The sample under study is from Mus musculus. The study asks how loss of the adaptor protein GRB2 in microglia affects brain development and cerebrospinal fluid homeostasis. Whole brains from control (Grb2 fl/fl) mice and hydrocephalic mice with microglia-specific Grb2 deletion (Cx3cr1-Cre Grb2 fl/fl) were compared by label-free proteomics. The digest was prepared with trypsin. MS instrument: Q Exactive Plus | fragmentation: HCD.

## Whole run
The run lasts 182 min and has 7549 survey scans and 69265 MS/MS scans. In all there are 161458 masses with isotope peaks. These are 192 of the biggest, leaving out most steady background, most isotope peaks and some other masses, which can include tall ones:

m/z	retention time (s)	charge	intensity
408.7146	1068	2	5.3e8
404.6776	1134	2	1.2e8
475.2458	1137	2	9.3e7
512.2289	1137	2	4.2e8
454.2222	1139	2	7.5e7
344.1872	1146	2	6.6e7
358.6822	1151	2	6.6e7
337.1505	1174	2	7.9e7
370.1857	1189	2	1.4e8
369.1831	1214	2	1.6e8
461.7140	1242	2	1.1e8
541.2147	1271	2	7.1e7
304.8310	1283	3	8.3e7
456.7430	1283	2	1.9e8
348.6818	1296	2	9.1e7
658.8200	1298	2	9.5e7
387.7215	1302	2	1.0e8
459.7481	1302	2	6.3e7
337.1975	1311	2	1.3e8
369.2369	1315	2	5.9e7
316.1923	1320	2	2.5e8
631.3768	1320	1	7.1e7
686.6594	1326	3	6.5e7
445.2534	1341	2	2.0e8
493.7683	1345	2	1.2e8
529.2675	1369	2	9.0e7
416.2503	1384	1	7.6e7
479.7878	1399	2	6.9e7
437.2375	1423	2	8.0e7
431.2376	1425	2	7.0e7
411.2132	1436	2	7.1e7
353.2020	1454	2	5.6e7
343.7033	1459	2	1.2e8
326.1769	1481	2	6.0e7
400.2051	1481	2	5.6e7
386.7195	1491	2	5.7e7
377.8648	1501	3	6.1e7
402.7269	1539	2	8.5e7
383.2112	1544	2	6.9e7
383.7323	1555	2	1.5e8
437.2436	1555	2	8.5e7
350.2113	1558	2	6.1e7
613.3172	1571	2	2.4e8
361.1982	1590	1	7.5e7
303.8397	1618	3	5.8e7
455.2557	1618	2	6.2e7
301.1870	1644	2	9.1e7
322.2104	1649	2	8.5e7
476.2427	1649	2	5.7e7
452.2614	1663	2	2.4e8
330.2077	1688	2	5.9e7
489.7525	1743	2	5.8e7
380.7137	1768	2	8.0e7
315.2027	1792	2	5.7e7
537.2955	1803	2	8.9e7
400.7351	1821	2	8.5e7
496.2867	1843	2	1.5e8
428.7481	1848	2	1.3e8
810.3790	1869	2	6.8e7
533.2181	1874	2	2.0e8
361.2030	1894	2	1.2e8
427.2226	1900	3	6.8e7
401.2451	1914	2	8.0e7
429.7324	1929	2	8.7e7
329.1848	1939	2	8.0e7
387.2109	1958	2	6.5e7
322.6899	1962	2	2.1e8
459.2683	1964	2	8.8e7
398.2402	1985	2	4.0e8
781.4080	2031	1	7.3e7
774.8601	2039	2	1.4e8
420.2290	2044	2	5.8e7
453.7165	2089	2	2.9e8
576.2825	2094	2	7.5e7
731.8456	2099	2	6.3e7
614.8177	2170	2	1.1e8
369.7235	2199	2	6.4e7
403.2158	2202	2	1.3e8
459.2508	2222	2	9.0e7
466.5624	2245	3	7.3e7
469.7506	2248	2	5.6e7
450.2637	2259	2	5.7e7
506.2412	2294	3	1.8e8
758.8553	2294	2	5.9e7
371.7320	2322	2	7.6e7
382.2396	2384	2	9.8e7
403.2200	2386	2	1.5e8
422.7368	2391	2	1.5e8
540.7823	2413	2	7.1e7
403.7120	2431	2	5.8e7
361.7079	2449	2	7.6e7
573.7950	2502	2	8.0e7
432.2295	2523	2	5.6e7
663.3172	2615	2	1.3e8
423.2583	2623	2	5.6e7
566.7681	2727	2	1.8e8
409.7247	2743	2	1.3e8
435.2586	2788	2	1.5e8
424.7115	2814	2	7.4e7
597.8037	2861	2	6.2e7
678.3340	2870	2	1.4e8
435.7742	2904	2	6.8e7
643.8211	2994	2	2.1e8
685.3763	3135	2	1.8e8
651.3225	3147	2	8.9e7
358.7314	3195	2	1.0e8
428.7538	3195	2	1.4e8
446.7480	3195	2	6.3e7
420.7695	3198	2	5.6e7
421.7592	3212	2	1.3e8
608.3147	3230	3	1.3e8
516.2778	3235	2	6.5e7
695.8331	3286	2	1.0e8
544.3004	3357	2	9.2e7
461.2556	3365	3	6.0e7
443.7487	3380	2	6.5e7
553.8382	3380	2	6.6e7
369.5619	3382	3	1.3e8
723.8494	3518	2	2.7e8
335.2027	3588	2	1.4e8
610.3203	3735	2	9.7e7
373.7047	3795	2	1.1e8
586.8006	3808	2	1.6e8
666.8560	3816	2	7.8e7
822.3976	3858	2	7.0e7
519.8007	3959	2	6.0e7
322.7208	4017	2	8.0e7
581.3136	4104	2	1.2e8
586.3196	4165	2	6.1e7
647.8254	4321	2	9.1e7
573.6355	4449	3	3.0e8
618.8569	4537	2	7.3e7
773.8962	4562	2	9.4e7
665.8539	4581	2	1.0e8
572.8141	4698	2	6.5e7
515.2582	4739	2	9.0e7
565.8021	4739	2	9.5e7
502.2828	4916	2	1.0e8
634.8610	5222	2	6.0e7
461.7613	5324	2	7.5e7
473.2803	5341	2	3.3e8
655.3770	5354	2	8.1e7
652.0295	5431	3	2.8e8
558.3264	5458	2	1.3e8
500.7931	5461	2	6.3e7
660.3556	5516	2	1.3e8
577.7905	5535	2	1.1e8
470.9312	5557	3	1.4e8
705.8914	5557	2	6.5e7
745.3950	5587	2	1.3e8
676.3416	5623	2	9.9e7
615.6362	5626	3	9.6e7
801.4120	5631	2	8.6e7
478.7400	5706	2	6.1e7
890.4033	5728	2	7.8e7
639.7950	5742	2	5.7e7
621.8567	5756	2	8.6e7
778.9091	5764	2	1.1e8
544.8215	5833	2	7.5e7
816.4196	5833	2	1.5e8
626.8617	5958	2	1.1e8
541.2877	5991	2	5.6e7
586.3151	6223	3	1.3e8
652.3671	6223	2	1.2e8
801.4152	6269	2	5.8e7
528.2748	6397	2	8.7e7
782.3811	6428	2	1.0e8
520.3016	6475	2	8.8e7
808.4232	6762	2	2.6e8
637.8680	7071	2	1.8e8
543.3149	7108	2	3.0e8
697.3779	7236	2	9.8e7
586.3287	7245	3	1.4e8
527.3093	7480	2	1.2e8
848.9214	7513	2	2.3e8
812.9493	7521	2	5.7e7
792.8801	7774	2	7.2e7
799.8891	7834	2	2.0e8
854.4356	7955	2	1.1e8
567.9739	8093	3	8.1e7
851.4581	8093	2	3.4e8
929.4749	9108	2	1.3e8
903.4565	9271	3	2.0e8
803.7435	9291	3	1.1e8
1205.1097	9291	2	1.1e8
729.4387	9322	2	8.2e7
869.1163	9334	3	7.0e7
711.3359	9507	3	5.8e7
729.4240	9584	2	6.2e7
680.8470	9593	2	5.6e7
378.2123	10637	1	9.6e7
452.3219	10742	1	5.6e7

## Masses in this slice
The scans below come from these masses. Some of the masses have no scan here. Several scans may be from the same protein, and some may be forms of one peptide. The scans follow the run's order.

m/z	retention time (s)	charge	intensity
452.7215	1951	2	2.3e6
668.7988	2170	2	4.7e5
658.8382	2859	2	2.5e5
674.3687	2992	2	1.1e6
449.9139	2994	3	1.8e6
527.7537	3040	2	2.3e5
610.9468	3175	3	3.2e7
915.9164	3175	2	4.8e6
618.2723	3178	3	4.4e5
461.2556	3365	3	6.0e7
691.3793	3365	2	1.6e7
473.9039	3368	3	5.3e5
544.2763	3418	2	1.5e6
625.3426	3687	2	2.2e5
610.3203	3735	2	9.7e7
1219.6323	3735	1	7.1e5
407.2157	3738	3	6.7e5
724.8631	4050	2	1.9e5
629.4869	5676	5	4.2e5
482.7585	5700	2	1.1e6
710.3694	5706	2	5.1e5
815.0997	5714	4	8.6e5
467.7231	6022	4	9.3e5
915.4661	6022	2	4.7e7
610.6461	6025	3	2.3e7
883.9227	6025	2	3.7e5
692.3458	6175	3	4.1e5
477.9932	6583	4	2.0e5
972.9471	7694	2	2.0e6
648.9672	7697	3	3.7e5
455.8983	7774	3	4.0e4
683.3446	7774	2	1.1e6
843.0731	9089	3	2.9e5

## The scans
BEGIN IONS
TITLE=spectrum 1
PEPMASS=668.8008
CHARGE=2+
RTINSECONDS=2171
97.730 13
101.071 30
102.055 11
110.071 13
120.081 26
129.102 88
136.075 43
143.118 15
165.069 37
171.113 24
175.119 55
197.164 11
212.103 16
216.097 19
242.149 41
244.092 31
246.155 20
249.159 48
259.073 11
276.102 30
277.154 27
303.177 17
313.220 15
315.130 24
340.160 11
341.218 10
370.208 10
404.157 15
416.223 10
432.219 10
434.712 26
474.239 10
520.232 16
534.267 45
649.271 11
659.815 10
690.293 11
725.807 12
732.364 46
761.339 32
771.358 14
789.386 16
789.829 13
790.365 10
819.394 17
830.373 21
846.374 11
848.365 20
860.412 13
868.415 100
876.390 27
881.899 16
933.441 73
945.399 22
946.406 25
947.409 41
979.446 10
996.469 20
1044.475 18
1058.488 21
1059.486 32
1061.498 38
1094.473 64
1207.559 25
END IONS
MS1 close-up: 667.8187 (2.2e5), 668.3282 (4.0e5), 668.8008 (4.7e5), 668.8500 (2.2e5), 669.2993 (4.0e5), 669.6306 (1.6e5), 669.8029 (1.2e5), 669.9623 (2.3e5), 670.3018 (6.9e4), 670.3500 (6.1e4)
Fragment annotation:
y1 +R: 175.119
y3 +QE: 432.219
y9: 1061.498
b2 +M(+15.99)Q: 276.102
b7: 848.365
y8-NH3: 945.399
y9-NH3: 1044.475
b2-CH4SO: 212.103
b2-NH3: 259.073
immonium Q: 101.071
immonium E: 102.055
y8-NH3 isotope: 946.406
Putative peptide: M(+15.99)QVWDTAGQER
How sure: 0.90
Not ruled out: nothing close
From: Ras-related protein Rab-19 (Rab19, P35294)
Likely interfering peptide: VAAVQPPEEGPSR (2+, m/z 668.85): b2 171.113, b3 242.149, b4 341.218, y4 416.223, y7 771.358, y8 868.415, y9 996.469

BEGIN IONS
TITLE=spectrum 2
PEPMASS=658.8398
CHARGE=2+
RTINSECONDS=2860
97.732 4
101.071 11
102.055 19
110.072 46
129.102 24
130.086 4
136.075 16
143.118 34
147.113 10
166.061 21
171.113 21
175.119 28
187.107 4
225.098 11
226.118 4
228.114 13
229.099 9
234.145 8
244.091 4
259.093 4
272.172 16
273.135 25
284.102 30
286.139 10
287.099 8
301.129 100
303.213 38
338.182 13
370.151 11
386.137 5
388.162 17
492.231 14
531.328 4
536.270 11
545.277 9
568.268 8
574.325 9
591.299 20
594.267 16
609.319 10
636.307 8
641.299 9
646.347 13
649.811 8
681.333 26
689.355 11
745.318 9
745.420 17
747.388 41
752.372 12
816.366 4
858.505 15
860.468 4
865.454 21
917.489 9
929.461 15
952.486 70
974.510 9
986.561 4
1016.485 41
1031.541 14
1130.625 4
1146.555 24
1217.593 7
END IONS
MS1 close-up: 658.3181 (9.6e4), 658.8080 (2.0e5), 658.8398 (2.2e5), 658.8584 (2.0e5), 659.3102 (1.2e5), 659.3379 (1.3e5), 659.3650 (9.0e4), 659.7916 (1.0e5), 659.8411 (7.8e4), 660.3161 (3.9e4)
Fragment annotation:
y1 +K: 147.113
y2 +R: 303.213
y4 +DL: 531.328
y5 +D: 646.347
y6 +V: 745.420
y1-H2O: 129.102
y1-NH3: 130.086
immonium E: 102.055
Putative peptide: GTINGEVDDLRK
How sure: 0.65
Not ruled out: GITNGEVDDLRK - 0.05; other - 0.30
These differ by one swap of neighbours.
From: EMILIN-2 (Emilin2, Q8K482), if the peptide is right

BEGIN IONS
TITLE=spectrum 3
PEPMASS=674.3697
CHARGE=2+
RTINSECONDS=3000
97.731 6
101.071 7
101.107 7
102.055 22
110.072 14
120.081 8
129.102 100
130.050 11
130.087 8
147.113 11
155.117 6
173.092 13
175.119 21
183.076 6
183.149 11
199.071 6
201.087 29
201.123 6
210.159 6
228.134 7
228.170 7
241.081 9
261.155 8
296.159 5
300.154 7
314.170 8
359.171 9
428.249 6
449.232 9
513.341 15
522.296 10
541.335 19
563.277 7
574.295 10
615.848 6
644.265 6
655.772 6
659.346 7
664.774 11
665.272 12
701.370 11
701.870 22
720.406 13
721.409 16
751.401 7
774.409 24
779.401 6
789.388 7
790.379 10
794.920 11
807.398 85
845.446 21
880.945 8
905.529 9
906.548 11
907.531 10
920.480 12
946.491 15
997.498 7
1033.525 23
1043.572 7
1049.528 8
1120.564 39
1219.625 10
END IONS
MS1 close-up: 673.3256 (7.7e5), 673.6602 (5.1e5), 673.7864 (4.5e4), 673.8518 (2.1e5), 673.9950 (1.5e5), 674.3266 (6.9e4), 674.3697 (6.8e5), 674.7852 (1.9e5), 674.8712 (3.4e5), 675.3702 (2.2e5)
Fragment annotation:
y1 +K: 147.113
y2 +N: 261.155
y4 +ST: 449.232
y5 +N: 563.277
y7 +PF: 807.398
y8 +I: 920.480
y9 +E: 1049.528
y10 +A: 1120.564
y11 +V: 1219.625
b2 +KV: 228.170
b4 +AE: 428.249
b5 +I: 541.335
y1-H2O: 129.102
y1-NH3: 130.087
y7-H2O: 789.388
y7-NH3: 790.379
b2-H2O: 210.159
a1: 101.107
a5: 513.341
internal AEI-H2O: 296.159
internal VAE: 300.154
internal AEI: 314.170
internal PFN: 359.171
immonium E: 102.055
immonium F: 120.081
Putative peptide: KVAEIPFNSTNK
How sure: 0.99
Not ruled out: nothing close
From: Sodium/potassium-transporting ATPase subunit alpha-3 (Atp1a3, Q6PIC6) (or a close relative)

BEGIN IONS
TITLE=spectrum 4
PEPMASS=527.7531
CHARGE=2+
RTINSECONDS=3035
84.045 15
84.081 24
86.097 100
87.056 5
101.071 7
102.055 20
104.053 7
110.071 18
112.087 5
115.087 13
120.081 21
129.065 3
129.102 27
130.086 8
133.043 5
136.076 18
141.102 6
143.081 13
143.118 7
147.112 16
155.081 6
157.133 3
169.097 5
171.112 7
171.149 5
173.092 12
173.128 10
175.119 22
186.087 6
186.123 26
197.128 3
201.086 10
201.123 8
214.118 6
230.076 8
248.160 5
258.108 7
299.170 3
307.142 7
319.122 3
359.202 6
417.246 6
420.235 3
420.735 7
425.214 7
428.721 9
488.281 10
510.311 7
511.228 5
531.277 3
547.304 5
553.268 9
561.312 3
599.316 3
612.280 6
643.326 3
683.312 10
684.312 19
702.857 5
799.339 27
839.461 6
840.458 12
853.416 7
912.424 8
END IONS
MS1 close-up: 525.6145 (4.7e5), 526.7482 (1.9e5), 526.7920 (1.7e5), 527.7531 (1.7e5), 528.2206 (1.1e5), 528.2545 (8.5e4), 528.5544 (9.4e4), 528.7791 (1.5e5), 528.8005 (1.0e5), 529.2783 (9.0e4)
Fragment annotation:
y1 +R: 175.119
y3 +SY: 425.214
y4 +Q: 553.268
y5 +M: 684.312
y6 +D: 799.339
y7 +L: 912.424
b2 +AA: 143.081
b6-H2O: 612.280
a2: 115.087
immonium Q-NH3: 84.045
immonium L/I: 86.097
immonium Q: 101.071
immonium M: 104.053
immonium R-NH3: 112.087
immonium Y: 136.076
Putative peptide: AALDMQSYR
How sure: 0.99
Not ruled out: nothing close
From: Protein Smaug homolog 2 (Samd4b, Q80XS6)

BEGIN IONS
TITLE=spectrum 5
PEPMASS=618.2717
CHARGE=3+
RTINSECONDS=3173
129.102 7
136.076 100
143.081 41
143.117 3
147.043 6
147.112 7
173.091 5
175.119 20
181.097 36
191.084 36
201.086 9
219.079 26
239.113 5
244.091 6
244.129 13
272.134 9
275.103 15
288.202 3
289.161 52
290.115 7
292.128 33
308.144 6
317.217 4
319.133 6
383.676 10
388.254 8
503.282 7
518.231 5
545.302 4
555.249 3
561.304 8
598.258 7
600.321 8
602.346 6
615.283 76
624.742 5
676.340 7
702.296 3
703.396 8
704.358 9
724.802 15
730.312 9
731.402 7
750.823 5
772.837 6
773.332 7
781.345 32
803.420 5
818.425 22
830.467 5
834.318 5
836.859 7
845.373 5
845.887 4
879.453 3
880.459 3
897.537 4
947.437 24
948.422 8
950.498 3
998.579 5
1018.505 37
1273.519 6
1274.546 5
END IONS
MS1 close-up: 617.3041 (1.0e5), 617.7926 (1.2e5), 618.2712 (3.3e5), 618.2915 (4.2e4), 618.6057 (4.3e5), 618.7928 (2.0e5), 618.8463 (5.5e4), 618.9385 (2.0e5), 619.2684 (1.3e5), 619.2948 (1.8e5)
Fragment annotation:
y1 +R: 175.119
y2 +N: 289.161
y4 +ND: 518.231
y5 +P: 615.283
y5++: 308.144
y6 +D: 730.312
y10++: 624.742
y12++ +SI: 724.802
y13++ +L: 781.345
y14++ +Q: 845.373
b2 +YQ: 292.128
y2-NH3: 272.134
y5-NH3: 598.258
y13-NH3++: 772.837
y14-NH3++: 836.859
b2-NH3: 275.103
immonium Y: 136.076
y13-NH3++ isotope: 773.332
Putative peptide: YQLSIHETEDPNDNR + a sodium ion in place of a proton (+21.982 Da) (site open)
How sure: 0.90
Not ruled out: nothing close
From: Sodium/potassium-transporting ATPase subunit alpha-3 (Atp1a3, Q6PIC6)

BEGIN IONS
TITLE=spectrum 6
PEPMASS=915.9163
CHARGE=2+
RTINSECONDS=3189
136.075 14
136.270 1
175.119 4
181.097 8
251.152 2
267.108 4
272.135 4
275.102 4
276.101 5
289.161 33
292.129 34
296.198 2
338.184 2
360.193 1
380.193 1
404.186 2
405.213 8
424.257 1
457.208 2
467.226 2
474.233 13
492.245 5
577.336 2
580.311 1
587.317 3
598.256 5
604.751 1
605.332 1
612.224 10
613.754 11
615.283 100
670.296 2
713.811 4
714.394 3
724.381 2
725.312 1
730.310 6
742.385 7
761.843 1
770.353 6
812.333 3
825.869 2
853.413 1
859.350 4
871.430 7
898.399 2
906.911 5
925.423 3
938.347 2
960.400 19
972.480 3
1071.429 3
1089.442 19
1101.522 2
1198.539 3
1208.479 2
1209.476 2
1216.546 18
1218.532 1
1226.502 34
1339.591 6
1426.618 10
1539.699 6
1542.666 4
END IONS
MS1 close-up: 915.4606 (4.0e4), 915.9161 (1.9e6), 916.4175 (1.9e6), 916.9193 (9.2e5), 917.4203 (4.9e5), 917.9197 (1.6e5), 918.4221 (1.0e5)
Compared with scan 5, this peptide measures about 21.98 Da lighter. Recurring here: scan 5's b2, y1, y2, y5 and y6. Moved by the same mass, divided by the ion's charge: that scan's y10++ to 613.754, y12++ to 713.811, y13++ to 770.353.
Fragment annotation:
y1 +R: 175.119
y2 +N: 289.161
y3 +D: 404.186
y5 +PN: 615.283
y6 +D: 730.310
y7 +E: 859.350
y8 +T: 960.400
y9 +E: 1089.442
y10 +H: 1226.502
y10++: 613.754
y11 +I: 1339.591
y11++: 670.296
y12 +S: 1426.618
y12++: 713.811
y13 +L: 1539.699
y13++: 770.353
b2 +YQ: 292.129
b3 +L: 405.213
b4 +S: 492.245
b5 +I: 605.332
b6 +H: 742.385
b7 +E: 871.430
b8 +T: 972.480
b9 +E: 1101.522
b10 +D: 1216.546
b13 +PND: 1542.666
y2-NH3: 272.135
y5-NH3: 598.256
y9-H2O: 1071.429
y10-NH3: 1209.476
y10-H2O++: 604.751
y13-NH3++: 761.843
y14-NH3++: 825.869
b2-NH3: 275.102
b4-H2O: 474.233
b5-H2O: 587.317
b6-H2O: 724.381
b7-H2O: 853.413
b10-H2O: 1198.539
a5: 577.336
a6: 714.394
prec-H2O++: 906.911
internal IH: 251.152
internal HE: 267.108
internal SIH: 338.184
internal IHE: 380.193
internal SIHE: 467.226
immonium Y: 136.075
Putative peptide: YQLSIHETEDPNDNR
How sure: 0.99
Not ruled out: nothing close
From: Sodium/potassium-transporting ATPase subunit alpha-3 (Atp1a3, Q6PIC6)

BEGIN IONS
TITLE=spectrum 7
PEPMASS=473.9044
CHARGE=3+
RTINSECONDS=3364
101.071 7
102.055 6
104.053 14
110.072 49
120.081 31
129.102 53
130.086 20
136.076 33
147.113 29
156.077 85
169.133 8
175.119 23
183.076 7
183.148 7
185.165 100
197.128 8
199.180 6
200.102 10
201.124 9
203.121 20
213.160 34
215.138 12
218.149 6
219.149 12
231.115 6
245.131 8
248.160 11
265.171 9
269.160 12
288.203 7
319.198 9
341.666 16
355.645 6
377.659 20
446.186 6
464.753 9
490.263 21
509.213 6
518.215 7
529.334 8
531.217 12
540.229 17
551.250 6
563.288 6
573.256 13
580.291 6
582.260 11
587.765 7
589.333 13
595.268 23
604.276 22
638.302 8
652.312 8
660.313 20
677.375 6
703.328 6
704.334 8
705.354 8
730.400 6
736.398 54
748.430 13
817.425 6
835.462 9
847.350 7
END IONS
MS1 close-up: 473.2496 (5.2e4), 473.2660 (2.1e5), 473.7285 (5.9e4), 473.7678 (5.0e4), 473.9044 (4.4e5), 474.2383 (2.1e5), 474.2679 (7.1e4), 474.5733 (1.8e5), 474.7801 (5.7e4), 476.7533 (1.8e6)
Fragment annotation:
y1 +K: 147.113
y2 +A: 218.149
y3 +T: 319.198
y5 +PI: 529.334
y5++: 265.171
y11++: 604.276
b2 +VI: 213.160
b8++: 446.186
y1-H2O: 129.102
y1-NH3: 130.086
y2-NH3: 201.124
y11-H2O++: 595.268
a2: 185.165
immonium M: 104.053
immonium H: 110.072
Putative peptide: VIMVTGDHPITAK plus a calcium ion in place of two protons (+37.947 Da), site not determined
How sure: 0.40
Not ruled out: other - 0.60
From: Sodium/potassium-transporting ATPase subunit alpha-3 (Atp1a3, Q6PIC6) (or a close relative), if the peptide is right

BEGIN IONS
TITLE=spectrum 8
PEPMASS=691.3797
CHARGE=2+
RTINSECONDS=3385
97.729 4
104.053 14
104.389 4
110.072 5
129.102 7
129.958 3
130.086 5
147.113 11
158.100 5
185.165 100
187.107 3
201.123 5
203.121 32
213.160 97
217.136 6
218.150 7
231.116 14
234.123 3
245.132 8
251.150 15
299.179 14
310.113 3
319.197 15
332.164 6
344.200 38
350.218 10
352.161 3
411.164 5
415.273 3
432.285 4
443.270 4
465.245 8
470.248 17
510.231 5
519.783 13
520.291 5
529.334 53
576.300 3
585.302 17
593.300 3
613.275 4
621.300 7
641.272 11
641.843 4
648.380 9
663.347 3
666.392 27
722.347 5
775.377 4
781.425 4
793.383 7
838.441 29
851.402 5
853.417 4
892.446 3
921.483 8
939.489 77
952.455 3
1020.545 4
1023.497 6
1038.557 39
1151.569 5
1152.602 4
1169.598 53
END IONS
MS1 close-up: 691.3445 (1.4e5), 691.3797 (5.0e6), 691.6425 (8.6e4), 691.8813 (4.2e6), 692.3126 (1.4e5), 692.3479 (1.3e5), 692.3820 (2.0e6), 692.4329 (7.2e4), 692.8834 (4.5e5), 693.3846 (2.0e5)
Fragment annotation:
y1 +K: 147.113
y2 +A: 218.150
y3 +T: 319.197
y4 +I: 432.285
y5 +P: 529.334
y6 +H: 666.392
y7 +D: 781.425
y8 +G: 838.441
y9 +T: 939.489
y9++: 470.248
y10 +V: 1038.557
y10++: 519.783
y11 +M: 1169.598
y11++: 585.302
y12++ +I: 641.843
b2 +VI: 213.160
b3 +M: 344.200
b4 +V: 443.270
b8: 853.417
y1-H2O: 129.102
y1-NH3: 130.086
y2-NH3: 201.123
y6-H2O: 648.380
y9-H2O: 921.483
y10-H2O: 1020.545
y11-H2O++: 576.300
a2: 185.165
a4: 415.273
internal MV-CO: 203.121
internal IM-CO: 217.136
internal MV: 231.116
internal IM: 245.132
internal GDH: 310.113
internal MVT: 332.164
internal TGDH: 411.164
immonium M: 104.053
immonium H: 110.072
Putative peptide: VIMVTGDHPITAK
How sure: 0.99
Not ruled out: nothing close
From: Sodium/potassium-transporting ATPase subunit alpha-3 (Atp1a3, Q6PIC6) (or a close relative)

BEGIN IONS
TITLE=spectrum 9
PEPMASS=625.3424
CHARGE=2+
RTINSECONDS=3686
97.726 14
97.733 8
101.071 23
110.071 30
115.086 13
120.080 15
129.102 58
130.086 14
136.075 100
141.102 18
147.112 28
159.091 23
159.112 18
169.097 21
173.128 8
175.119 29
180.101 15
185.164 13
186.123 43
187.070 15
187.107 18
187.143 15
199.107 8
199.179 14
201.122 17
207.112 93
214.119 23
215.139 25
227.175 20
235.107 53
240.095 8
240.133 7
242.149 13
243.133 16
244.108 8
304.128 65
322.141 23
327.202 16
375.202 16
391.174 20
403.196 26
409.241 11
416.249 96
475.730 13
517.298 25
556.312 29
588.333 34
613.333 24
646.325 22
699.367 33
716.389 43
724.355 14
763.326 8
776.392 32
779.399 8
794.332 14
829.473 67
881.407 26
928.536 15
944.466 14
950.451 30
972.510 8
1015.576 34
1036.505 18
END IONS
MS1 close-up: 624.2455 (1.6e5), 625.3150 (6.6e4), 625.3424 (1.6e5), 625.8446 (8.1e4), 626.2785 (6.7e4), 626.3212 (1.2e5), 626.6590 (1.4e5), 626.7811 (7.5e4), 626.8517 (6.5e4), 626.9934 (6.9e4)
Fragment annotation:
y1 +K: 147.112
y4 +PTA: 416.249
y5 +T: 517.298
y6 +A: 588.333
y7 +Q: 716.389
y8 +L: 829.473
y9 +V: 928.536
y10 +S: 1015.576
b2 +AY: 235.107
b3 +S: 322.141
y1-H2O: 129.102
y1-NH3: 130.086
y2-NH3: 201.122
y7-NH3: 699.367
b3-H2O: 304.128
b4-H2O: 403.196
a2: 207.112
internal SV-CO: 159.112
internal SV-H2O: 169.097
internal SV: 187.107
internal TP: 199.107
internal LQ: 242.149
immonium Q: 101.071
immonium Y: 136.075
Putative peptide: AYSVLQATPTAK
How sure: 0.99
Not ruled out: nothing close
From: Protein Smaug homolog 2 (Samd4b, Q80XS6)

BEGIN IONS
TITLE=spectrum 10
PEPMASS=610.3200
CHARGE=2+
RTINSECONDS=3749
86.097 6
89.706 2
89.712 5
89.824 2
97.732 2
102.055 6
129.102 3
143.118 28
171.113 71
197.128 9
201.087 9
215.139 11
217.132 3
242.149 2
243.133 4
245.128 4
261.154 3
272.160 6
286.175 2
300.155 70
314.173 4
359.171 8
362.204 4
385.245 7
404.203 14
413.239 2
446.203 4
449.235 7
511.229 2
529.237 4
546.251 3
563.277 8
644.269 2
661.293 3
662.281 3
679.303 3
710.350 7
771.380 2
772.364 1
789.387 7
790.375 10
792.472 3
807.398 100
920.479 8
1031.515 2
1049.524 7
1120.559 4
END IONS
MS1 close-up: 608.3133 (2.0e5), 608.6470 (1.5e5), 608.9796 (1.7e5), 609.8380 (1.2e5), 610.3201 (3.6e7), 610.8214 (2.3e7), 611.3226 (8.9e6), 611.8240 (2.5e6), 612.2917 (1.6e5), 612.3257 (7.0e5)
Against scan 3, this peptide measures about 128.10 Da lighter. Shared peaks include that scan's y2, y4, y5, y7, y8, y9 and y10. Moved by the same mass: scan 3's b4 to 300.155 (b3 here), b5 to 413.239 (b4 here).
Fragment annotation:
y2 +NK: 261.154
y3 +T: 362.204
y4 +S: 449.235
y5 +N: 563.277
y6 +F: 710.350
y7 +P: 807.398
y7++: 404.203
y8 +I: 920.479
y9 +E: 1049.524
y10 +A: 1120.559
b2 +VA: 171.113
b3 +E: 300.155
b4 +I: 413.239
y1-H2O: 129.102
y5-NH3: 546.251
y7-H2O: 789.387
y7-NH3: 790.375
y9-H2O: 1031.515
a2: 143.118
a3: 272.160
a4: 385.245
internal AE: 201.087
internal EI-CO: 215.139
internal PF-CO: 217.132
internal EI: 243.133
internal PF: 245.128
internal AEI: 314.173
internal PFN: 359.171
internal PFNS: 446.203
internal PFNSTN: 661.293
immonium L/I: 86.097
immonium E: 102.055
Putative peptide: VAEIPFNSTNK
How sure: 0.99
Not ruled out: nothing close
From: Sodium/potassium-transporting ATPase subunit alpha-3 (Atp1a3, Q6PIC6) (or a close relative)

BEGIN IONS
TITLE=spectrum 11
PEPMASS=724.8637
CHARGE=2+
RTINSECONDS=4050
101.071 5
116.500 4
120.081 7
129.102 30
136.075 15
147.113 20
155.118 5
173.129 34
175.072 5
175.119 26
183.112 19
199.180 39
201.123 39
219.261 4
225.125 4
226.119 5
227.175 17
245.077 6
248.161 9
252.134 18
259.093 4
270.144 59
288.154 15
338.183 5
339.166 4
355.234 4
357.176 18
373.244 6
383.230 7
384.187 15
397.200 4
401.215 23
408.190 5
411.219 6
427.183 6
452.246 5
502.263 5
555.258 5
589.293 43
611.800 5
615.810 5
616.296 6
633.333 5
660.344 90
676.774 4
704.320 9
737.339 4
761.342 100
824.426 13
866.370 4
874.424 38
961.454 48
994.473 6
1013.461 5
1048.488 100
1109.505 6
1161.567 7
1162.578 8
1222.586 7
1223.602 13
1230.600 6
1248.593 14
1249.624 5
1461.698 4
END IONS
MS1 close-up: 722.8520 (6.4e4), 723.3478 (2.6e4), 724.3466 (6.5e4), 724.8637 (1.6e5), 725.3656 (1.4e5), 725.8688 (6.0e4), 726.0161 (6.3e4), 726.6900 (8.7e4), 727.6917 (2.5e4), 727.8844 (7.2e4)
Fragment annotation:
y1 +R: 175.119
y3 +PE: 401.215
y4 +T: 502.263
y5 +S: 589.293
y6 +D: 704.320
y7 +G: 761.342
y8 +L: 874.424
y9 +S: 961.454
y10 +S: 1048.488
y11 +L: 1161.567
y12 +S: 1248.593
b2 +LS: 201.123
b3 +S: 288.154
y3-NH3: 384.187
y12-H2O: 1230.600
y12-NH3++: 616.296
b2-H2O: 183.112
b3-H2O: 270.144
b4-H2O: 383.230
a2: 173.129
internal SS: 175.072
y11 isotope: 1162.578
Putative peptide: LSSLSSLGDSTPER
How sure: 0.99
Not ruled out: nothing close
From: Rho guanine nucleotide exchange factor 11 (Arhgef11, Q68FM7)

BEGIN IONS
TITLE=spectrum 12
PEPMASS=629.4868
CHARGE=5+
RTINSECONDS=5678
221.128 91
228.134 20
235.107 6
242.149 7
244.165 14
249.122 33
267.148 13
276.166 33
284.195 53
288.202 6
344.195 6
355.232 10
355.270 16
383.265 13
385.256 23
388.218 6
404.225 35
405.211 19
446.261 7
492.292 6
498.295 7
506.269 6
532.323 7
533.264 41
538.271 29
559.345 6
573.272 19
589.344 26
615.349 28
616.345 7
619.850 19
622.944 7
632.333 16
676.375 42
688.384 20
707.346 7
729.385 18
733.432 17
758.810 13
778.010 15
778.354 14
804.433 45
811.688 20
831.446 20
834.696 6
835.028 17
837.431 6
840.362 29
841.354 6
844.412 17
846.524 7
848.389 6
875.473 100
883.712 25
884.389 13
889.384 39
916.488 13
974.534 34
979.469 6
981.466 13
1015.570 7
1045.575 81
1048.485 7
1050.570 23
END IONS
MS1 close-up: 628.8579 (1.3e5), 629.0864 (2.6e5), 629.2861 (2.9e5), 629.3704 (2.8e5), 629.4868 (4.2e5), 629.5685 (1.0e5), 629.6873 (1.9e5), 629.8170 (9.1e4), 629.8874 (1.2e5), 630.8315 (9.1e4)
Fragment annotation:
y2 +TR: 276.166
y3 +E: 405.211
y5 +PL: 615.349
y6 +N: 729.385
y7 +D: 844.412
y8 +H: 981.466
Putative peptide: VDNSSLTGESEPQTRSPDC(+57.02)THDNPLETR with an M+1 precursor
How sure: 0.60
Not ruled out: other - 0.40
From: Sodium/potassium-transporting ATPase subunit alpha-3 (Atp1a3, Q6PIC6), if the peptide is right

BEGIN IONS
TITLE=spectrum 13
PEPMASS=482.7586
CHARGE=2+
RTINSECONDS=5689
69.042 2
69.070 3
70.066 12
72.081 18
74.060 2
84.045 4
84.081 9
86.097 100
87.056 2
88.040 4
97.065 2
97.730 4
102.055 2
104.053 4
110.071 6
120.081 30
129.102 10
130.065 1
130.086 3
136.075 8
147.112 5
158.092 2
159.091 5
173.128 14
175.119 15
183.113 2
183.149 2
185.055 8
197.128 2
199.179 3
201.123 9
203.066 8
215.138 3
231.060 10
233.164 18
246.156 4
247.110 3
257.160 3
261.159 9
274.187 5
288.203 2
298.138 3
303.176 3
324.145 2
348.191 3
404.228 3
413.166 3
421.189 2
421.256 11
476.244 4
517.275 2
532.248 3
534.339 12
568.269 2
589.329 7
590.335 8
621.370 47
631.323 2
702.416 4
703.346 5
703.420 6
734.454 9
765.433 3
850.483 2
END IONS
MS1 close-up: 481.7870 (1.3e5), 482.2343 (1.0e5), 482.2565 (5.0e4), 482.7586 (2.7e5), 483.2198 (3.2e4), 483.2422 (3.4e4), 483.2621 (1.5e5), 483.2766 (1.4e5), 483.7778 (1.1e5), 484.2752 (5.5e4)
Fragment annotation:
y1 +R: 175.119
y2 +V: 274.187
y3 +F: 421.256
y4 +I: 534.339
y5 +S: 621.370
y6 +I: 734.454
b2 +DD: 231.060
y1-NH3: 158.092
y2-NH3: 257.160
y3-NH3: 404.228
b4-H2O: 413.166
a1: 88.040
a2: 203.066
internal IS-CO: 173.128
internal IS-H2O: 183.113
internal IS: 201.123
internal IF-CO: 233.164
internal IF: 261.159
internal SIF: 348.191
immonium V: 72.081
immonium L/I: 86.097
immonium F: 120.081
Putative peptide: DDISIFVR
How sure: 0.99
Not ruled out: nothing close
From: Ataxin-10 (Atxn10, P28658)

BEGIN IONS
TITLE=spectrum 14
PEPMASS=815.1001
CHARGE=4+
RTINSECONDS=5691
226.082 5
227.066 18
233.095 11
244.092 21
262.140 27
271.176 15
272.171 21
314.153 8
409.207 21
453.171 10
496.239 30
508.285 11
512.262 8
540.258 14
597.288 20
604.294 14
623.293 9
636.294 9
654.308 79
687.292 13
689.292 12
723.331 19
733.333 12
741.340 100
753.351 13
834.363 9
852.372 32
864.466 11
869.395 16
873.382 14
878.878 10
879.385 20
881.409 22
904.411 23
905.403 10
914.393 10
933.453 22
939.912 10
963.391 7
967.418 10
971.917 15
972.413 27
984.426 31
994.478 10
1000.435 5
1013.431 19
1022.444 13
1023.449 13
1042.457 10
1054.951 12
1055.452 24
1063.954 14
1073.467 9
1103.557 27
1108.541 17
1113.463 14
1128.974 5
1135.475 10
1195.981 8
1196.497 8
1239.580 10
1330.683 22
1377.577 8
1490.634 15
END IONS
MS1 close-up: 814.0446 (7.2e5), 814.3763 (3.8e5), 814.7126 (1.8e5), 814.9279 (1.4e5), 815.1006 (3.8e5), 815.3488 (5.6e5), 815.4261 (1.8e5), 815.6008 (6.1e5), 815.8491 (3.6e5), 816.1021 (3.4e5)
Fragment annotation:
y2 +DK: 262.140
y3 +F: 409.207
y4 +S: 496.239
y5 +T: 597.288
y6 +G: 654.308
y7 +S: 741.340
y8 +Q: 869.395
y9 +D: 984.426
y10 +E: 1113.463
b2 +MT: 233.095
b5 +VAH: 540.258
b6 +M(+15.99): 687.292
b7 +W: 873.382
b9 +FD: 1135.475
b11 +NQ: 1377.577
b11++: 689.292
b12 +I: 1490.634
b14++ +HE: 878.878
b15++ +A: 914.393
b16++ +D: 971.917
b17++ +T: 1022.444
y6-H2O: 636.294
y7-H2O: 723.331
y8-NH3: 852.372
y11-H2O: 1196.497
b3-H2O: 314.153
b6-CH4SO: 623.293
b15-H2O++: 905.403
b16-NH3++: 963.391
b17-H2O++: 1013.431
b18-H2O++: 1063.954
b19-NH3++: 1128.974
a5: 512.262
internal DQ: 244.092
internal HEAD: 453.171
b14++ isotope: 879.385
b16++ isotope: 972.413
Putative peptide: MTVAHM(+15.99)WFDNQIHEADTTEDQSGTSFDK
How sure: 0.99
Not ruled out: nothing close
From: Sodium/potassium-transporting ATPase subunit alpha-3 (Atp1a3, Q6PIC6)

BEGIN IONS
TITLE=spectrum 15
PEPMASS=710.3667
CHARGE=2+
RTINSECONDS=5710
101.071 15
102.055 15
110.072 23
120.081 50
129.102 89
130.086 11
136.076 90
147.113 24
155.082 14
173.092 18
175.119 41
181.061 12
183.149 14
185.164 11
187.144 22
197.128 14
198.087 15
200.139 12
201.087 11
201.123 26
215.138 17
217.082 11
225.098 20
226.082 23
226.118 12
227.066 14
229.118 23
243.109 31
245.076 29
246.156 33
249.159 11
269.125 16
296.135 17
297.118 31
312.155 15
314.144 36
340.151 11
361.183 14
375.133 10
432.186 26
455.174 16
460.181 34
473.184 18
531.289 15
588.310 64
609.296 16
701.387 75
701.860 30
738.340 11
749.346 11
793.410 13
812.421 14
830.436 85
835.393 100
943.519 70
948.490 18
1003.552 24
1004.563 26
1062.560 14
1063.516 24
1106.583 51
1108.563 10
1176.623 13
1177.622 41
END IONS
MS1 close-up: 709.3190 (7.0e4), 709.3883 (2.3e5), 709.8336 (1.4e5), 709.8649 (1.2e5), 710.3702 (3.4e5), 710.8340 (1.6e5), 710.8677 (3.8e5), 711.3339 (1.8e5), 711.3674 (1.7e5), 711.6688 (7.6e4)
Fragment annotation:
y1 +R: 175.119
y3 +GE: 361.183
y5 +GL: 531.289
y6 +G: 588.310
y7 +L: 701.387
y8 +E: 830.436
y9 +L: 943.519
y10 +Y: 1106.583
y11 +A: 1177.622
b2 +QN: 243.109
b3 +A: 314.144
y8-H2O: 812.421
b2-H2O: 225.098
b2-NH3: 226.082
b3-H2O: 296.135
b3-NH3: 297.118
b4-NH3: 460.181
a1: 101.071
immonium E: 102.055
immonium Y: 136.076
Putative peptide: QNAYLELGGLGER
How sure: 0.50
Not ruled out: QNAYIELGGLGER - 0.50
The I/L forms fit the peaks equally well.
From: Sodium/potassium-transporting ATPase subunit alpha-3 (Atp1a3, Q6PIC6) (or a close relative)

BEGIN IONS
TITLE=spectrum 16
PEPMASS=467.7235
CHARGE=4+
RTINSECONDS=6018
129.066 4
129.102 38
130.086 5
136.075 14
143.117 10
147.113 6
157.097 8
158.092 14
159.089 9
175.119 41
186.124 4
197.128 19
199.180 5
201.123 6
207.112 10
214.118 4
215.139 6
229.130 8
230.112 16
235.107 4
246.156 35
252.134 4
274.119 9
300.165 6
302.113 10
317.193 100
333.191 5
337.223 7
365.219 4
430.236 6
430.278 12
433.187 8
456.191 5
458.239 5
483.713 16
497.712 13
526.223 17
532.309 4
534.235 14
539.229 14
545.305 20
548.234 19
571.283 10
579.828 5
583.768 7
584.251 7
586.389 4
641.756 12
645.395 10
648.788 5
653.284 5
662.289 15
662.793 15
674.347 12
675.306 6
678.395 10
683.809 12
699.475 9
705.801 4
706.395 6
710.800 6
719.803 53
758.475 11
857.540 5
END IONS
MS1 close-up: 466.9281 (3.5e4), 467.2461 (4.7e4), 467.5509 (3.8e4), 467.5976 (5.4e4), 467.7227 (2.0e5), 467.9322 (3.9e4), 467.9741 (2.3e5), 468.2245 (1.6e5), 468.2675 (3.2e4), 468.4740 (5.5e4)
Fragment annotation:
y1 +R: 175.119
y2 +A: 246.156
y3 +A: 317.193
y4 +I: 430.278
y5 +D: 545.305
y6 +E: 674.347
b2 +GV: 157.097
b3 +G: 214.118
y1-NH3: 158.092
y2-NH3: 229.130
y3-NH3: 300.165
y13-H2O++: 705.801
a2: 129.102
a3: 186.124
internal IS: 201.123
Putative peptide: GVGIISEGNETVEDIAAR with a potassium ion in place of a proton (+37.956 Da) (unlocalised)
How sure: 0.40
Not ruled out: other - 0.60
From: Sodium/potassium-transporting ATPase subunit alpha-3 (Atp1a3, Q6PIC6) (or a close relative), if the peptide is right

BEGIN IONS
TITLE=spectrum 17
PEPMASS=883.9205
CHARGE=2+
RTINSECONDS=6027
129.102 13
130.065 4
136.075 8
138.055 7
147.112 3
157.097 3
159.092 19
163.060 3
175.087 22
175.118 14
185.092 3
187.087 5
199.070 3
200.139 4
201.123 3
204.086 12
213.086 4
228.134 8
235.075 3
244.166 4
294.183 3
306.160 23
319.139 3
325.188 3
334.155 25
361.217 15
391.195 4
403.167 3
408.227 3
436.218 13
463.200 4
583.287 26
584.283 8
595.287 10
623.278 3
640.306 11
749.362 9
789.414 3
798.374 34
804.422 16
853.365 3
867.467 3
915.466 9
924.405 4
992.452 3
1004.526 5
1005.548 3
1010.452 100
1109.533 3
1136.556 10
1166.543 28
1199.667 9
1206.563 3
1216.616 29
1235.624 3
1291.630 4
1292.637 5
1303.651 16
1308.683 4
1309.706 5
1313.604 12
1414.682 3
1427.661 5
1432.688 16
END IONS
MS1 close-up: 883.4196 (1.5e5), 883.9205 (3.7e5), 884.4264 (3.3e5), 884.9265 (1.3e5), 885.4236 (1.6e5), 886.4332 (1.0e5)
Fragment annotation:
y1 +R: 175.118
y8: 798.374
y10 +PD: 1010.452
y11 +V: 1109.533
y12 +G: 1166.543
y13 +F: 1313.604
y14 +N: 1427.661
y10-H2O: 992.452
b4-H2O: 436.218
b5-H2O: 583.287
b6-H2O: 640.306
internal NFG: 319.139
internal PLN: 325.188
Putative peptide: EPLNFGVPDGSTGFSSR
How sure: 0.90
Not ruled out: nothing close
From: Receptor-binding cancer antigen expressed on SiSo cells (Ebag9, Q9D0V7)

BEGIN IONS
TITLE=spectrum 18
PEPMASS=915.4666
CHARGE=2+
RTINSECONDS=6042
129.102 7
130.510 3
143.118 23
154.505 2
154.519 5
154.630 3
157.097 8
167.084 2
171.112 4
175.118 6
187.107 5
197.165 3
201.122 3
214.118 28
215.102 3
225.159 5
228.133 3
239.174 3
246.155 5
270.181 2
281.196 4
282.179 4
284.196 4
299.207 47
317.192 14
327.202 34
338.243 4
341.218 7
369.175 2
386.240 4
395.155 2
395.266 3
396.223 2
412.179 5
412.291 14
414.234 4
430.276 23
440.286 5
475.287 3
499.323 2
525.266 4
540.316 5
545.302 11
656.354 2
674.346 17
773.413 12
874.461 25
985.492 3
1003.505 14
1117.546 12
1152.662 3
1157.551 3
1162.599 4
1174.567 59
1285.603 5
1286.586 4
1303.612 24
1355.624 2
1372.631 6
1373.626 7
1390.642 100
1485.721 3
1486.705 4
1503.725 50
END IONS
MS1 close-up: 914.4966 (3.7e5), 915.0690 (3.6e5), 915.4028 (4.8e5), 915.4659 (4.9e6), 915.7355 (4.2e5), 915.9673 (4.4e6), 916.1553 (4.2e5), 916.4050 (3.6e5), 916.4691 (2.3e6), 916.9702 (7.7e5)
Fragment annotation:
y1 +R: 175.118
y2 +A: 246.155
y3 +A: 317.192
y4 +I: 430.276
y5 +D: 545.302
y6 +E: 674.346
y7 +V: 773.413
y8 +T: 874.461
y9 +E: 1003.505
y10 +N: 1117.546
y11 +G: 1174.567
y12 +E: 1303.612
y13 +S: 1390.642
y14 +I: 1503.725
b2 +GV: 157.097
b3 +G: 214.118
b4 +I: 327.202
b5 +I: 440.286
b7 +SE: 656.354
y9-H2O: 985.492
y12-NH3: 1286.586
y13-H2O: 1372.631
y13-NH3: 1373.626
y14-H2O: 1485.721
y14-NH3: 1486.705
a2: 129.102
a4: 299.207
a5: 412.291
internal GI-CO: 143.118
internal GI: 171.112
internal IS: 201.122
internal VGI: 270.181
internal GII: 284.196
Putative peptide: GVGIISEGNETVEDIAAR
How sure: 0.99
Not ruled out: nothing close
From: Sodium/potassium-transporting ATPase subunit alpha-3 (Atp1a3, Q6PIC6) (or a close relative)

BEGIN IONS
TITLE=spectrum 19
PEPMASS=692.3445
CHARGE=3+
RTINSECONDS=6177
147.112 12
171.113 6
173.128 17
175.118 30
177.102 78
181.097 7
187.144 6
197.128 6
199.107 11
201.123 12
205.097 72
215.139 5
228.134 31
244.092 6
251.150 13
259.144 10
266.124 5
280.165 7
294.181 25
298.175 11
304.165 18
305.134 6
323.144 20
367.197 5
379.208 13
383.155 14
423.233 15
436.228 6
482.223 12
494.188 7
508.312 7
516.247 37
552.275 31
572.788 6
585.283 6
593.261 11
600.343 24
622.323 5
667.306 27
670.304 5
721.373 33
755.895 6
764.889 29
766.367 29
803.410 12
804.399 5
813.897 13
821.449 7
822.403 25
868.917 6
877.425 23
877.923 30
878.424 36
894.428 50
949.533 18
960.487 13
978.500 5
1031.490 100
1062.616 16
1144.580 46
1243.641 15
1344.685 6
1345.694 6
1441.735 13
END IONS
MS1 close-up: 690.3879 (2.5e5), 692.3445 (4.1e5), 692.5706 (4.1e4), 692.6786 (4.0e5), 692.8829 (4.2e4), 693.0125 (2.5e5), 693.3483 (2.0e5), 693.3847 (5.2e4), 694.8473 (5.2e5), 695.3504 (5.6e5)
Fragment annotation:
y1 +R: 175.118
y3 +TF: 423.233
y4 +E: 552.275
y5 +D: 667.306
y6 +V: 766.367
y7 +Q: 894.428
y8 +H: 1031.490
y8++: 516.247
y9 +I: 1144.580
y9++: 572.788
y10 +V: 1243.641
y10++: 622.323
y11 +T: 1344.685
y12 +P: 1441.735
y12++: 721.373
y13++ +S: 764.889
y14++ +D: 822.403
b2 +GF: 205.097
b3 +V: 304.165
b16++: 877.425
y14-NH3++: 813.897
y15-NH3++: 877.923
a2: 177.102
internal PT-CO: 171.113
internal TV-CO: 173.128
internal PT-H2O: 181.097
internal PT: 199.107
internal TV: 201.123
internal VQ: 228.134
internal QD: 244.092
internal IH: 251.150
internal HQ: 266.124
internal PTV-H2O: 280.165
internal PTV: 298.175
internal IHQ: 379.208
y15-NH3++ isotope: 878.424
y11 isotope: 1345.694
Putative peptide: GFVQDSPTVIHQVDETFR
How sure: 0.99
Not ruled out: nothing close
From: Protein OSCP1 (Oscp1, Q8BHW2)

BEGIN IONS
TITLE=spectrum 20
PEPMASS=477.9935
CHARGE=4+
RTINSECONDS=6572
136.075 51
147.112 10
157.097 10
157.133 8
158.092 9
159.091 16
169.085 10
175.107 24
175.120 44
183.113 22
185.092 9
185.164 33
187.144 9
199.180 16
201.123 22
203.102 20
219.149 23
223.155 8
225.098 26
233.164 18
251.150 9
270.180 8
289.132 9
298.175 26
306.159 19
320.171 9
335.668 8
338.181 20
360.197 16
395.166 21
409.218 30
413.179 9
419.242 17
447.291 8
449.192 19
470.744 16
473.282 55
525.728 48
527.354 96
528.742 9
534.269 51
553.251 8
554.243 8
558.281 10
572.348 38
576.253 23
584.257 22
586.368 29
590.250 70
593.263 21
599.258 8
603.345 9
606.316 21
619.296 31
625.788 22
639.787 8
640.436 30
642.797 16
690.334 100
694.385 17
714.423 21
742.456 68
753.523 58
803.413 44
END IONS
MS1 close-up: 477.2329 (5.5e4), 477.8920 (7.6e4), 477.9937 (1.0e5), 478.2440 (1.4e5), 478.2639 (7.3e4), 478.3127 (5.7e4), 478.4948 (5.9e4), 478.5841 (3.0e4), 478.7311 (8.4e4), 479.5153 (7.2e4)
Fragment annotation:
y1 +R: 175.120
y3 +C(+57.02)N: 449.192
y3++: 225.098
y5 +GL: 619.296
y6 +A: 690.334
y7 +I: 803.413
y8++ +H: 470.744
y11++ +ALS: 606.316
b4: 413.179
b5 +W: 599.258
y1-NH3: 158.092
b4-H2O: 395.166
internal LSH-H2O: 320.171
internal LSH: 338.181
internal ALSH: 409.218
immonium W: 159.091
Putative peptide: SSHTWVALSHIAGLC(+57.02)NR
How sure: 0.99
Not ruled out: nothing close
From: Sodium/potassium-transporting ATPase subunit alpha-3 (Atp1a3, Q6PIC6)

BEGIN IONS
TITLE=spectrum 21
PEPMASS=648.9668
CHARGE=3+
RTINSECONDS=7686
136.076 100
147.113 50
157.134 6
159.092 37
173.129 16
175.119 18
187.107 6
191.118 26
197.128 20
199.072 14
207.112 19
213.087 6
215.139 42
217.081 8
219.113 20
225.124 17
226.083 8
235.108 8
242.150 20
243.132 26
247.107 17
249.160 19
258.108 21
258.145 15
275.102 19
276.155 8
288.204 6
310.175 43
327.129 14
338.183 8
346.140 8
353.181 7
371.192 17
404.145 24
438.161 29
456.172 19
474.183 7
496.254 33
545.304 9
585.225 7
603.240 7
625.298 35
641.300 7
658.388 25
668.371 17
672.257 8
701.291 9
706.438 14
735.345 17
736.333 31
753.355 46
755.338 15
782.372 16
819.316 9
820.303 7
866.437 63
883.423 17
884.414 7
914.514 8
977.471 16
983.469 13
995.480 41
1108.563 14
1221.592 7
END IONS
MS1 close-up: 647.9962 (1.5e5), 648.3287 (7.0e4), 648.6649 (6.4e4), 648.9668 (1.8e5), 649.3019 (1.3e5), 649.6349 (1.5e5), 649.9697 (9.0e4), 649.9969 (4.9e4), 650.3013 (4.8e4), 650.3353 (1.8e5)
Fragment annotation:
y1 +K: 147.113
y2 +Y: 310.175
y3 +W: 496.254
y4 +E: 625.298
y5 +Q: 753.355
y6 +L: 866.437
y7 +E: 995.480
y8 +L: 1108.563
b4: 474.183
y5-H2O: 735.345
y5-NH3: 736.333
y7-H2O: 977.471
b2-H2O: 226.083
b3-H2O: 327.129
b4-H2O: 456.172
b5-H2O: 603.240
b7-H2O: 819.316
b7-NH3: 820.303
internal SE-H2O: 199.072
internal FS-CO: 207.112
internal EL-CO: 215.139
internal SE: 217.081
internal EL-H2O: 225.124
internal FS: 235.108
internal LQ: 242.150
internal EL: 243.132
internal QE: 258.108
internal ELQ-H2O: 353.181
internal ELQ: 371.192
immonium Y: 136.076
immonium W: 159.092
Putative peptide: ENTEFSELELQEWYK
How sure: 0.99
Not ruled out: nothing close
From: Neuron-specific calcium-binding protein hippocalcin (Hpca, P84075)

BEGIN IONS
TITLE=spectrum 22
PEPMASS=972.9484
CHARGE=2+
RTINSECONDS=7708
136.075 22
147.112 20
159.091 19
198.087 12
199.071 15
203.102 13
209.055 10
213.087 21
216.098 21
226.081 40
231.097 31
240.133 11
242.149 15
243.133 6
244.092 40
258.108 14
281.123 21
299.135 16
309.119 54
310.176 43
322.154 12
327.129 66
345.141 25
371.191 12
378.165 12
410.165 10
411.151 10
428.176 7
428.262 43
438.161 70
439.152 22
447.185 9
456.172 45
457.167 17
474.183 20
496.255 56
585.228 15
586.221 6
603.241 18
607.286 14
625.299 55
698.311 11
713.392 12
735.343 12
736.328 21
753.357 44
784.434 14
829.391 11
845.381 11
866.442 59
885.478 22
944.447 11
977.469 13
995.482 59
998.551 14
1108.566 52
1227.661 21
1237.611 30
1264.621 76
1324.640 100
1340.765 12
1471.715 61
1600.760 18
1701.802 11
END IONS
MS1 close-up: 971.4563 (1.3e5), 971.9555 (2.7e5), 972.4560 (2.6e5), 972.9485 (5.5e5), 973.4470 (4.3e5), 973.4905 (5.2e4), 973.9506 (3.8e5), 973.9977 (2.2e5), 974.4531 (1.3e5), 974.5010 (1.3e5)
The same neutral mass as scan 21, in a different charge state and at about the same time. Shared peaks include scan 21's y1, y2, y3, y4, y5, y6, y7 and y8.
Fragment annotation:
y1 +K: 147.112
y2 +Y: 310.176
y3 +W: 496.255
y4 +E: 625.299
y5 +Q: 753.357
y6 +L: 866.442
y7 +E: 995.482
y8 +L: 1108.566
y9 +E: 1237.611
y10 +S: 1324.640
y11 +F: 1471.715
y12 +E: 1600.760
y13 +T: 1701.802
b2 +EN: 244.092
b3 +T: 345.141
b4 +E: 474.183
y4-H2O: 607.286
y5-H2O: 735.343
y5-NH3: 736.328
y7-H2O: 977.469
b2-H2O: 226.081
b3-H2O: 327.129
b4-H2O: 456.172
b5-H2O: 603.241
a2: 216.098
internal TE-CO: 203.102
internal TE-H2O: 213.087
internal TE: 231.097
internal LQ: 242.149
internal EL: 243.133
internal QE: 258.108
internal ELQ: 371.191
internal TEF: 378.165
immonium Y: 136.075
immonium W: 159.091
Putative peptide: ENTEFSELELQEWYK
How sure: 0.99
Not ruled out: nothing close
From: Neuron-specific calcium-binding protein hippocalcin (Hpca, P84075)

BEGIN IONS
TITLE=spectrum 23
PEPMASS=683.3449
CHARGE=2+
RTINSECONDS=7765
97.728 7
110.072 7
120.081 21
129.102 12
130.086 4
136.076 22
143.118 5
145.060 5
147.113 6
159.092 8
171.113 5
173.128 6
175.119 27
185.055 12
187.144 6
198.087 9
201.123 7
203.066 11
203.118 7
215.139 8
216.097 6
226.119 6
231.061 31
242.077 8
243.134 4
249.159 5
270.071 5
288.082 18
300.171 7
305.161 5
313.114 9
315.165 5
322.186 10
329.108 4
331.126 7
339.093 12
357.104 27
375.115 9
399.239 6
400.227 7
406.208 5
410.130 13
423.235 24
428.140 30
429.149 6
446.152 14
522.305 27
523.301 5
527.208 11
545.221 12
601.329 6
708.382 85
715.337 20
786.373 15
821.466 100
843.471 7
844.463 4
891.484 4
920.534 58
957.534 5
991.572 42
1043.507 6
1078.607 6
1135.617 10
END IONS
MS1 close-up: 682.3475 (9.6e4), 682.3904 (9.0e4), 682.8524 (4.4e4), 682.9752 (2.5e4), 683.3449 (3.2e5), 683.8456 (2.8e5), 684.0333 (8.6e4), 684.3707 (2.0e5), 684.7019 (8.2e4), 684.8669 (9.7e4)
Fragment annotation:
y1 +R: 175.119
y2 +F: 322.186
y3 +T: 423.235
y4 +V: 522.305
y5 +W: 708.382
y6 +I: 821.466
y7 +V: 920.534
y8 +A: 991.572
y9 +S: 1078.607
y10 +G: 1135.617
b2 +DD: 231.061
b3 +G: 288.082
b4 +S: 375.115
b5 +A: 446.152
b6 +V: 545.221
y2-NH3: 305.161
y3-NH3: 406.208
b3-H2O: 270.071
b4-H2O: 357.104
b5-H2O: 428.140
b6-H2O: 527.208
a2: 203.066
internal AV-CO: 143.118
internal GS: 145.060
internal AV: 171.113
internal VT-CO: 173.128
internal GSA-H2O: 198.087
internal VT: 201.123
internal GSA: 216.097
internal IW: 300.171
internal GSAV: 315.165
internal DGSA: 331.126
internal VIW: 399.239
immonium F: 120.081
immonium W: 159.092
Putative peptide: DDGSAVIWVTFR
How sure: 0.99
Not ruled out: nothing close
From: Coactosin-like protein (Cotl1, Q9CQI6)

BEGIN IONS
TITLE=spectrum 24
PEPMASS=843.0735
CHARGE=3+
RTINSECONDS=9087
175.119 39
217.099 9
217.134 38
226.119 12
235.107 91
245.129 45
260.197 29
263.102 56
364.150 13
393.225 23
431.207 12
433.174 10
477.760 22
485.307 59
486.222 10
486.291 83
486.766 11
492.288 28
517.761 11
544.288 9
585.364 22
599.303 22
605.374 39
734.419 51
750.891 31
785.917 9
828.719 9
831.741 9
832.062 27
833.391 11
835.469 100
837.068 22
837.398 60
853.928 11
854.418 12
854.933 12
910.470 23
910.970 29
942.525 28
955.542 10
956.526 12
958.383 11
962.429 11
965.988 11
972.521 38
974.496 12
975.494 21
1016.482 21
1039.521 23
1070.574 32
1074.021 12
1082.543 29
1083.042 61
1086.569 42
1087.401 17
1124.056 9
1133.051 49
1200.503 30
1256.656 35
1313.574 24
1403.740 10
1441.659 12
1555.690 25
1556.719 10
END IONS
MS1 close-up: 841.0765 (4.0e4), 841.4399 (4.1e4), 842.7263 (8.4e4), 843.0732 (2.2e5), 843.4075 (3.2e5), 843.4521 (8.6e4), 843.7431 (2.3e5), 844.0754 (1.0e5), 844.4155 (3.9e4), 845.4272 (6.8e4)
Fragment annotation:
y1 +R: 175.119
y3 +FA: 393.225
y4 +V: 492.288
y5 +I: 605.374
y6 +E: 734.419
y7 +T: 835.469
y8 +H: 972.521
y8++: 486.766
y9 +N: 1086.569
y14++: 853.928
y15++ +I: 910.470
y16++ +Q: 974.496
y18++ +SE: 1082.543
y19++ +T: 1133.051
b2 +DF: 263.102
b3 +T: 364.150
b8: 958.383
b10 +EI: 1200.503
b11 +L: 1313.574
b12 +Q: 1441.659
b13 +N: 1555.690
y8-H2O++: 477.760
y10-NH3++: 599.303
y16-NH3++: 965.988
y18-NH3++: 1074.021
y19-H2O++: 1124.056
b4-H2O: 433.174
a2: 235.107
prec-H2O+++: 837.068
prec-NH3+++: 837.398
y15++ isotope: 910.970
y18++ isotope: 1083.042
Putative peptide: DFTSEQIDEILQNHTEIVFAR + a sodium ion in place of a proton (+21.982 Da) (site open)
How sure: 0.90
Not ruled out: nothing close
From: Sodium/potassium-transporting ATPase subunit alpha-3 (Atp1a3, Q6PIC6)

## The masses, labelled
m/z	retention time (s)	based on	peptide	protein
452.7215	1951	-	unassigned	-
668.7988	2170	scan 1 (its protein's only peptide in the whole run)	M(+15.99)QVWDTAGQER	Rab19 (rests on one peptide)
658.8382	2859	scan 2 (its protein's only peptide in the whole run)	GTINGEVDDLRK (uncertain)	Emilin2, if the peptide is right (rests on one peptide)
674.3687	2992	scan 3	KVAEIPFNSTNK	Atp1a3 (or a close relative)
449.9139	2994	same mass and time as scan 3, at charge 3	KVAEIPFNSTNK	Atp1a3 (or a close relative)
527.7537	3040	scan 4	AALDMQSYR	Samd4b
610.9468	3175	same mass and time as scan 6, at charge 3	YQLSIHETEDPNDNR	Atp1a3
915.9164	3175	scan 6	YQLSIHETEDPNDNR	Atp1a3
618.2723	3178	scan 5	YQLSIHETEDPNDNR, carrying a sodium ion in place of a proton (+21.982 Da) at an undetermined site	Atp1a3
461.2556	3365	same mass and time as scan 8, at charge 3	VIMVTGDHPITAK	Atp1a3 (or a close relative)
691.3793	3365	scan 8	VIMVTGDHPITAK	Atp1a3 (or a close relative)
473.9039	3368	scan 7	VIMVTGDHPITAK with a calcium ion in place of two protons (+37.947 Da); the site is not settled (only a guess)	Atp1a3 (or a close relative), if the peptide is right
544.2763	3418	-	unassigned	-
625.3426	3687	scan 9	AYSVLQATPTAK	Samd4b
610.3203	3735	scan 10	VAEIPFNSTNK	Atp1a3 (or a close relative)
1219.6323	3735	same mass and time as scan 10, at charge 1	VAEIPFNSTNK	Atp1a3 (or a close relative)
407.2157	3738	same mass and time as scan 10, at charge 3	VAEIPFNSTNK	Atp1a3 (or a close relative)
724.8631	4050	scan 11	LSSLSSLGDSTPER	Arhgef11
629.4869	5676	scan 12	VDNSSLTGESEPQTRSPDC(+57.02)THDNPLETR with an M+1 precursor (uncertain)	Atp1a3, if the peptide is right
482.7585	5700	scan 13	DDISIFVR	Atxn10
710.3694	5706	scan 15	QNAYLELGGLGER (I or L uncertain)	Atp1a3 (or a close relative)
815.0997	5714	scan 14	MTVAHM(+15.99)WFDNQIHEADTTEDQSGTSFDK	Atp1a3
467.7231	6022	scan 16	GVGIISEGNETVEDIAAR, carrying a potassium ion in place of a proton (+37.956 Da) at an undetermined site (only a guess)	Atp1a3 (or a close relative), if the peptide is right
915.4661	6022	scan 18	GVGIISEGNETVEDIAAR	Atp1a3 (or a close relative)
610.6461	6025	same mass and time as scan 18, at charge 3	GVGIISEGNETVEDIAAR	Atp1a3 (or a close relative)
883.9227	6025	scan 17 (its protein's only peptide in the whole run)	EPLNFGVPDGSTGFSSR	Ebag9 (rests on one peptide)
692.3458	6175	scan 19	GFVQDSPTVIHQVDETFR	Oscp1
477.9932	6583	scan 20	SSHTWVALSHIAGLC(+57.02)NR	Atp1a3
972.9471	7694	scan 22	ENTEFSELELQEWYK	Hpca
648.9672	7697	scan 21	ENTEFSELELQEWYK	Hpca
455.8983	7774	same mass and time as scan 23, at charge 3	DDGSAVIWVTFR	Cotl1
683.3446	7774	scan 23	DDGSAVIWVTFR	Cotl1
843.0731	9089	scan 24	DFTSEQIDEILQNHTEIVFAR with a sodium ion in place of a proton (+21.982 Da); the site is not settled	Atp1a3

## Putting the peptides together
- Scans 3, 5, 6, 8, 10, 14, 15, 18, 20 and 24: 9 peptides of Sodium/potassium-transporting ATPase subunit alpha-3 (Atp1a3, Q6PIC6). These scans cover residues 376-420, 466-492, 529-541, 603-615, 620-637 and 662-682 of its 1013 residues. 5 of the peptides could also come from a close relative. Scans 7, 12 and 16 may belong here too.
- Scans 4 and 9: 2 peptides of Protein Smaug homolog 2 (Samd4b, Q80XS6). These scans cover residues 393-404 and 531-539 of its 687 residues.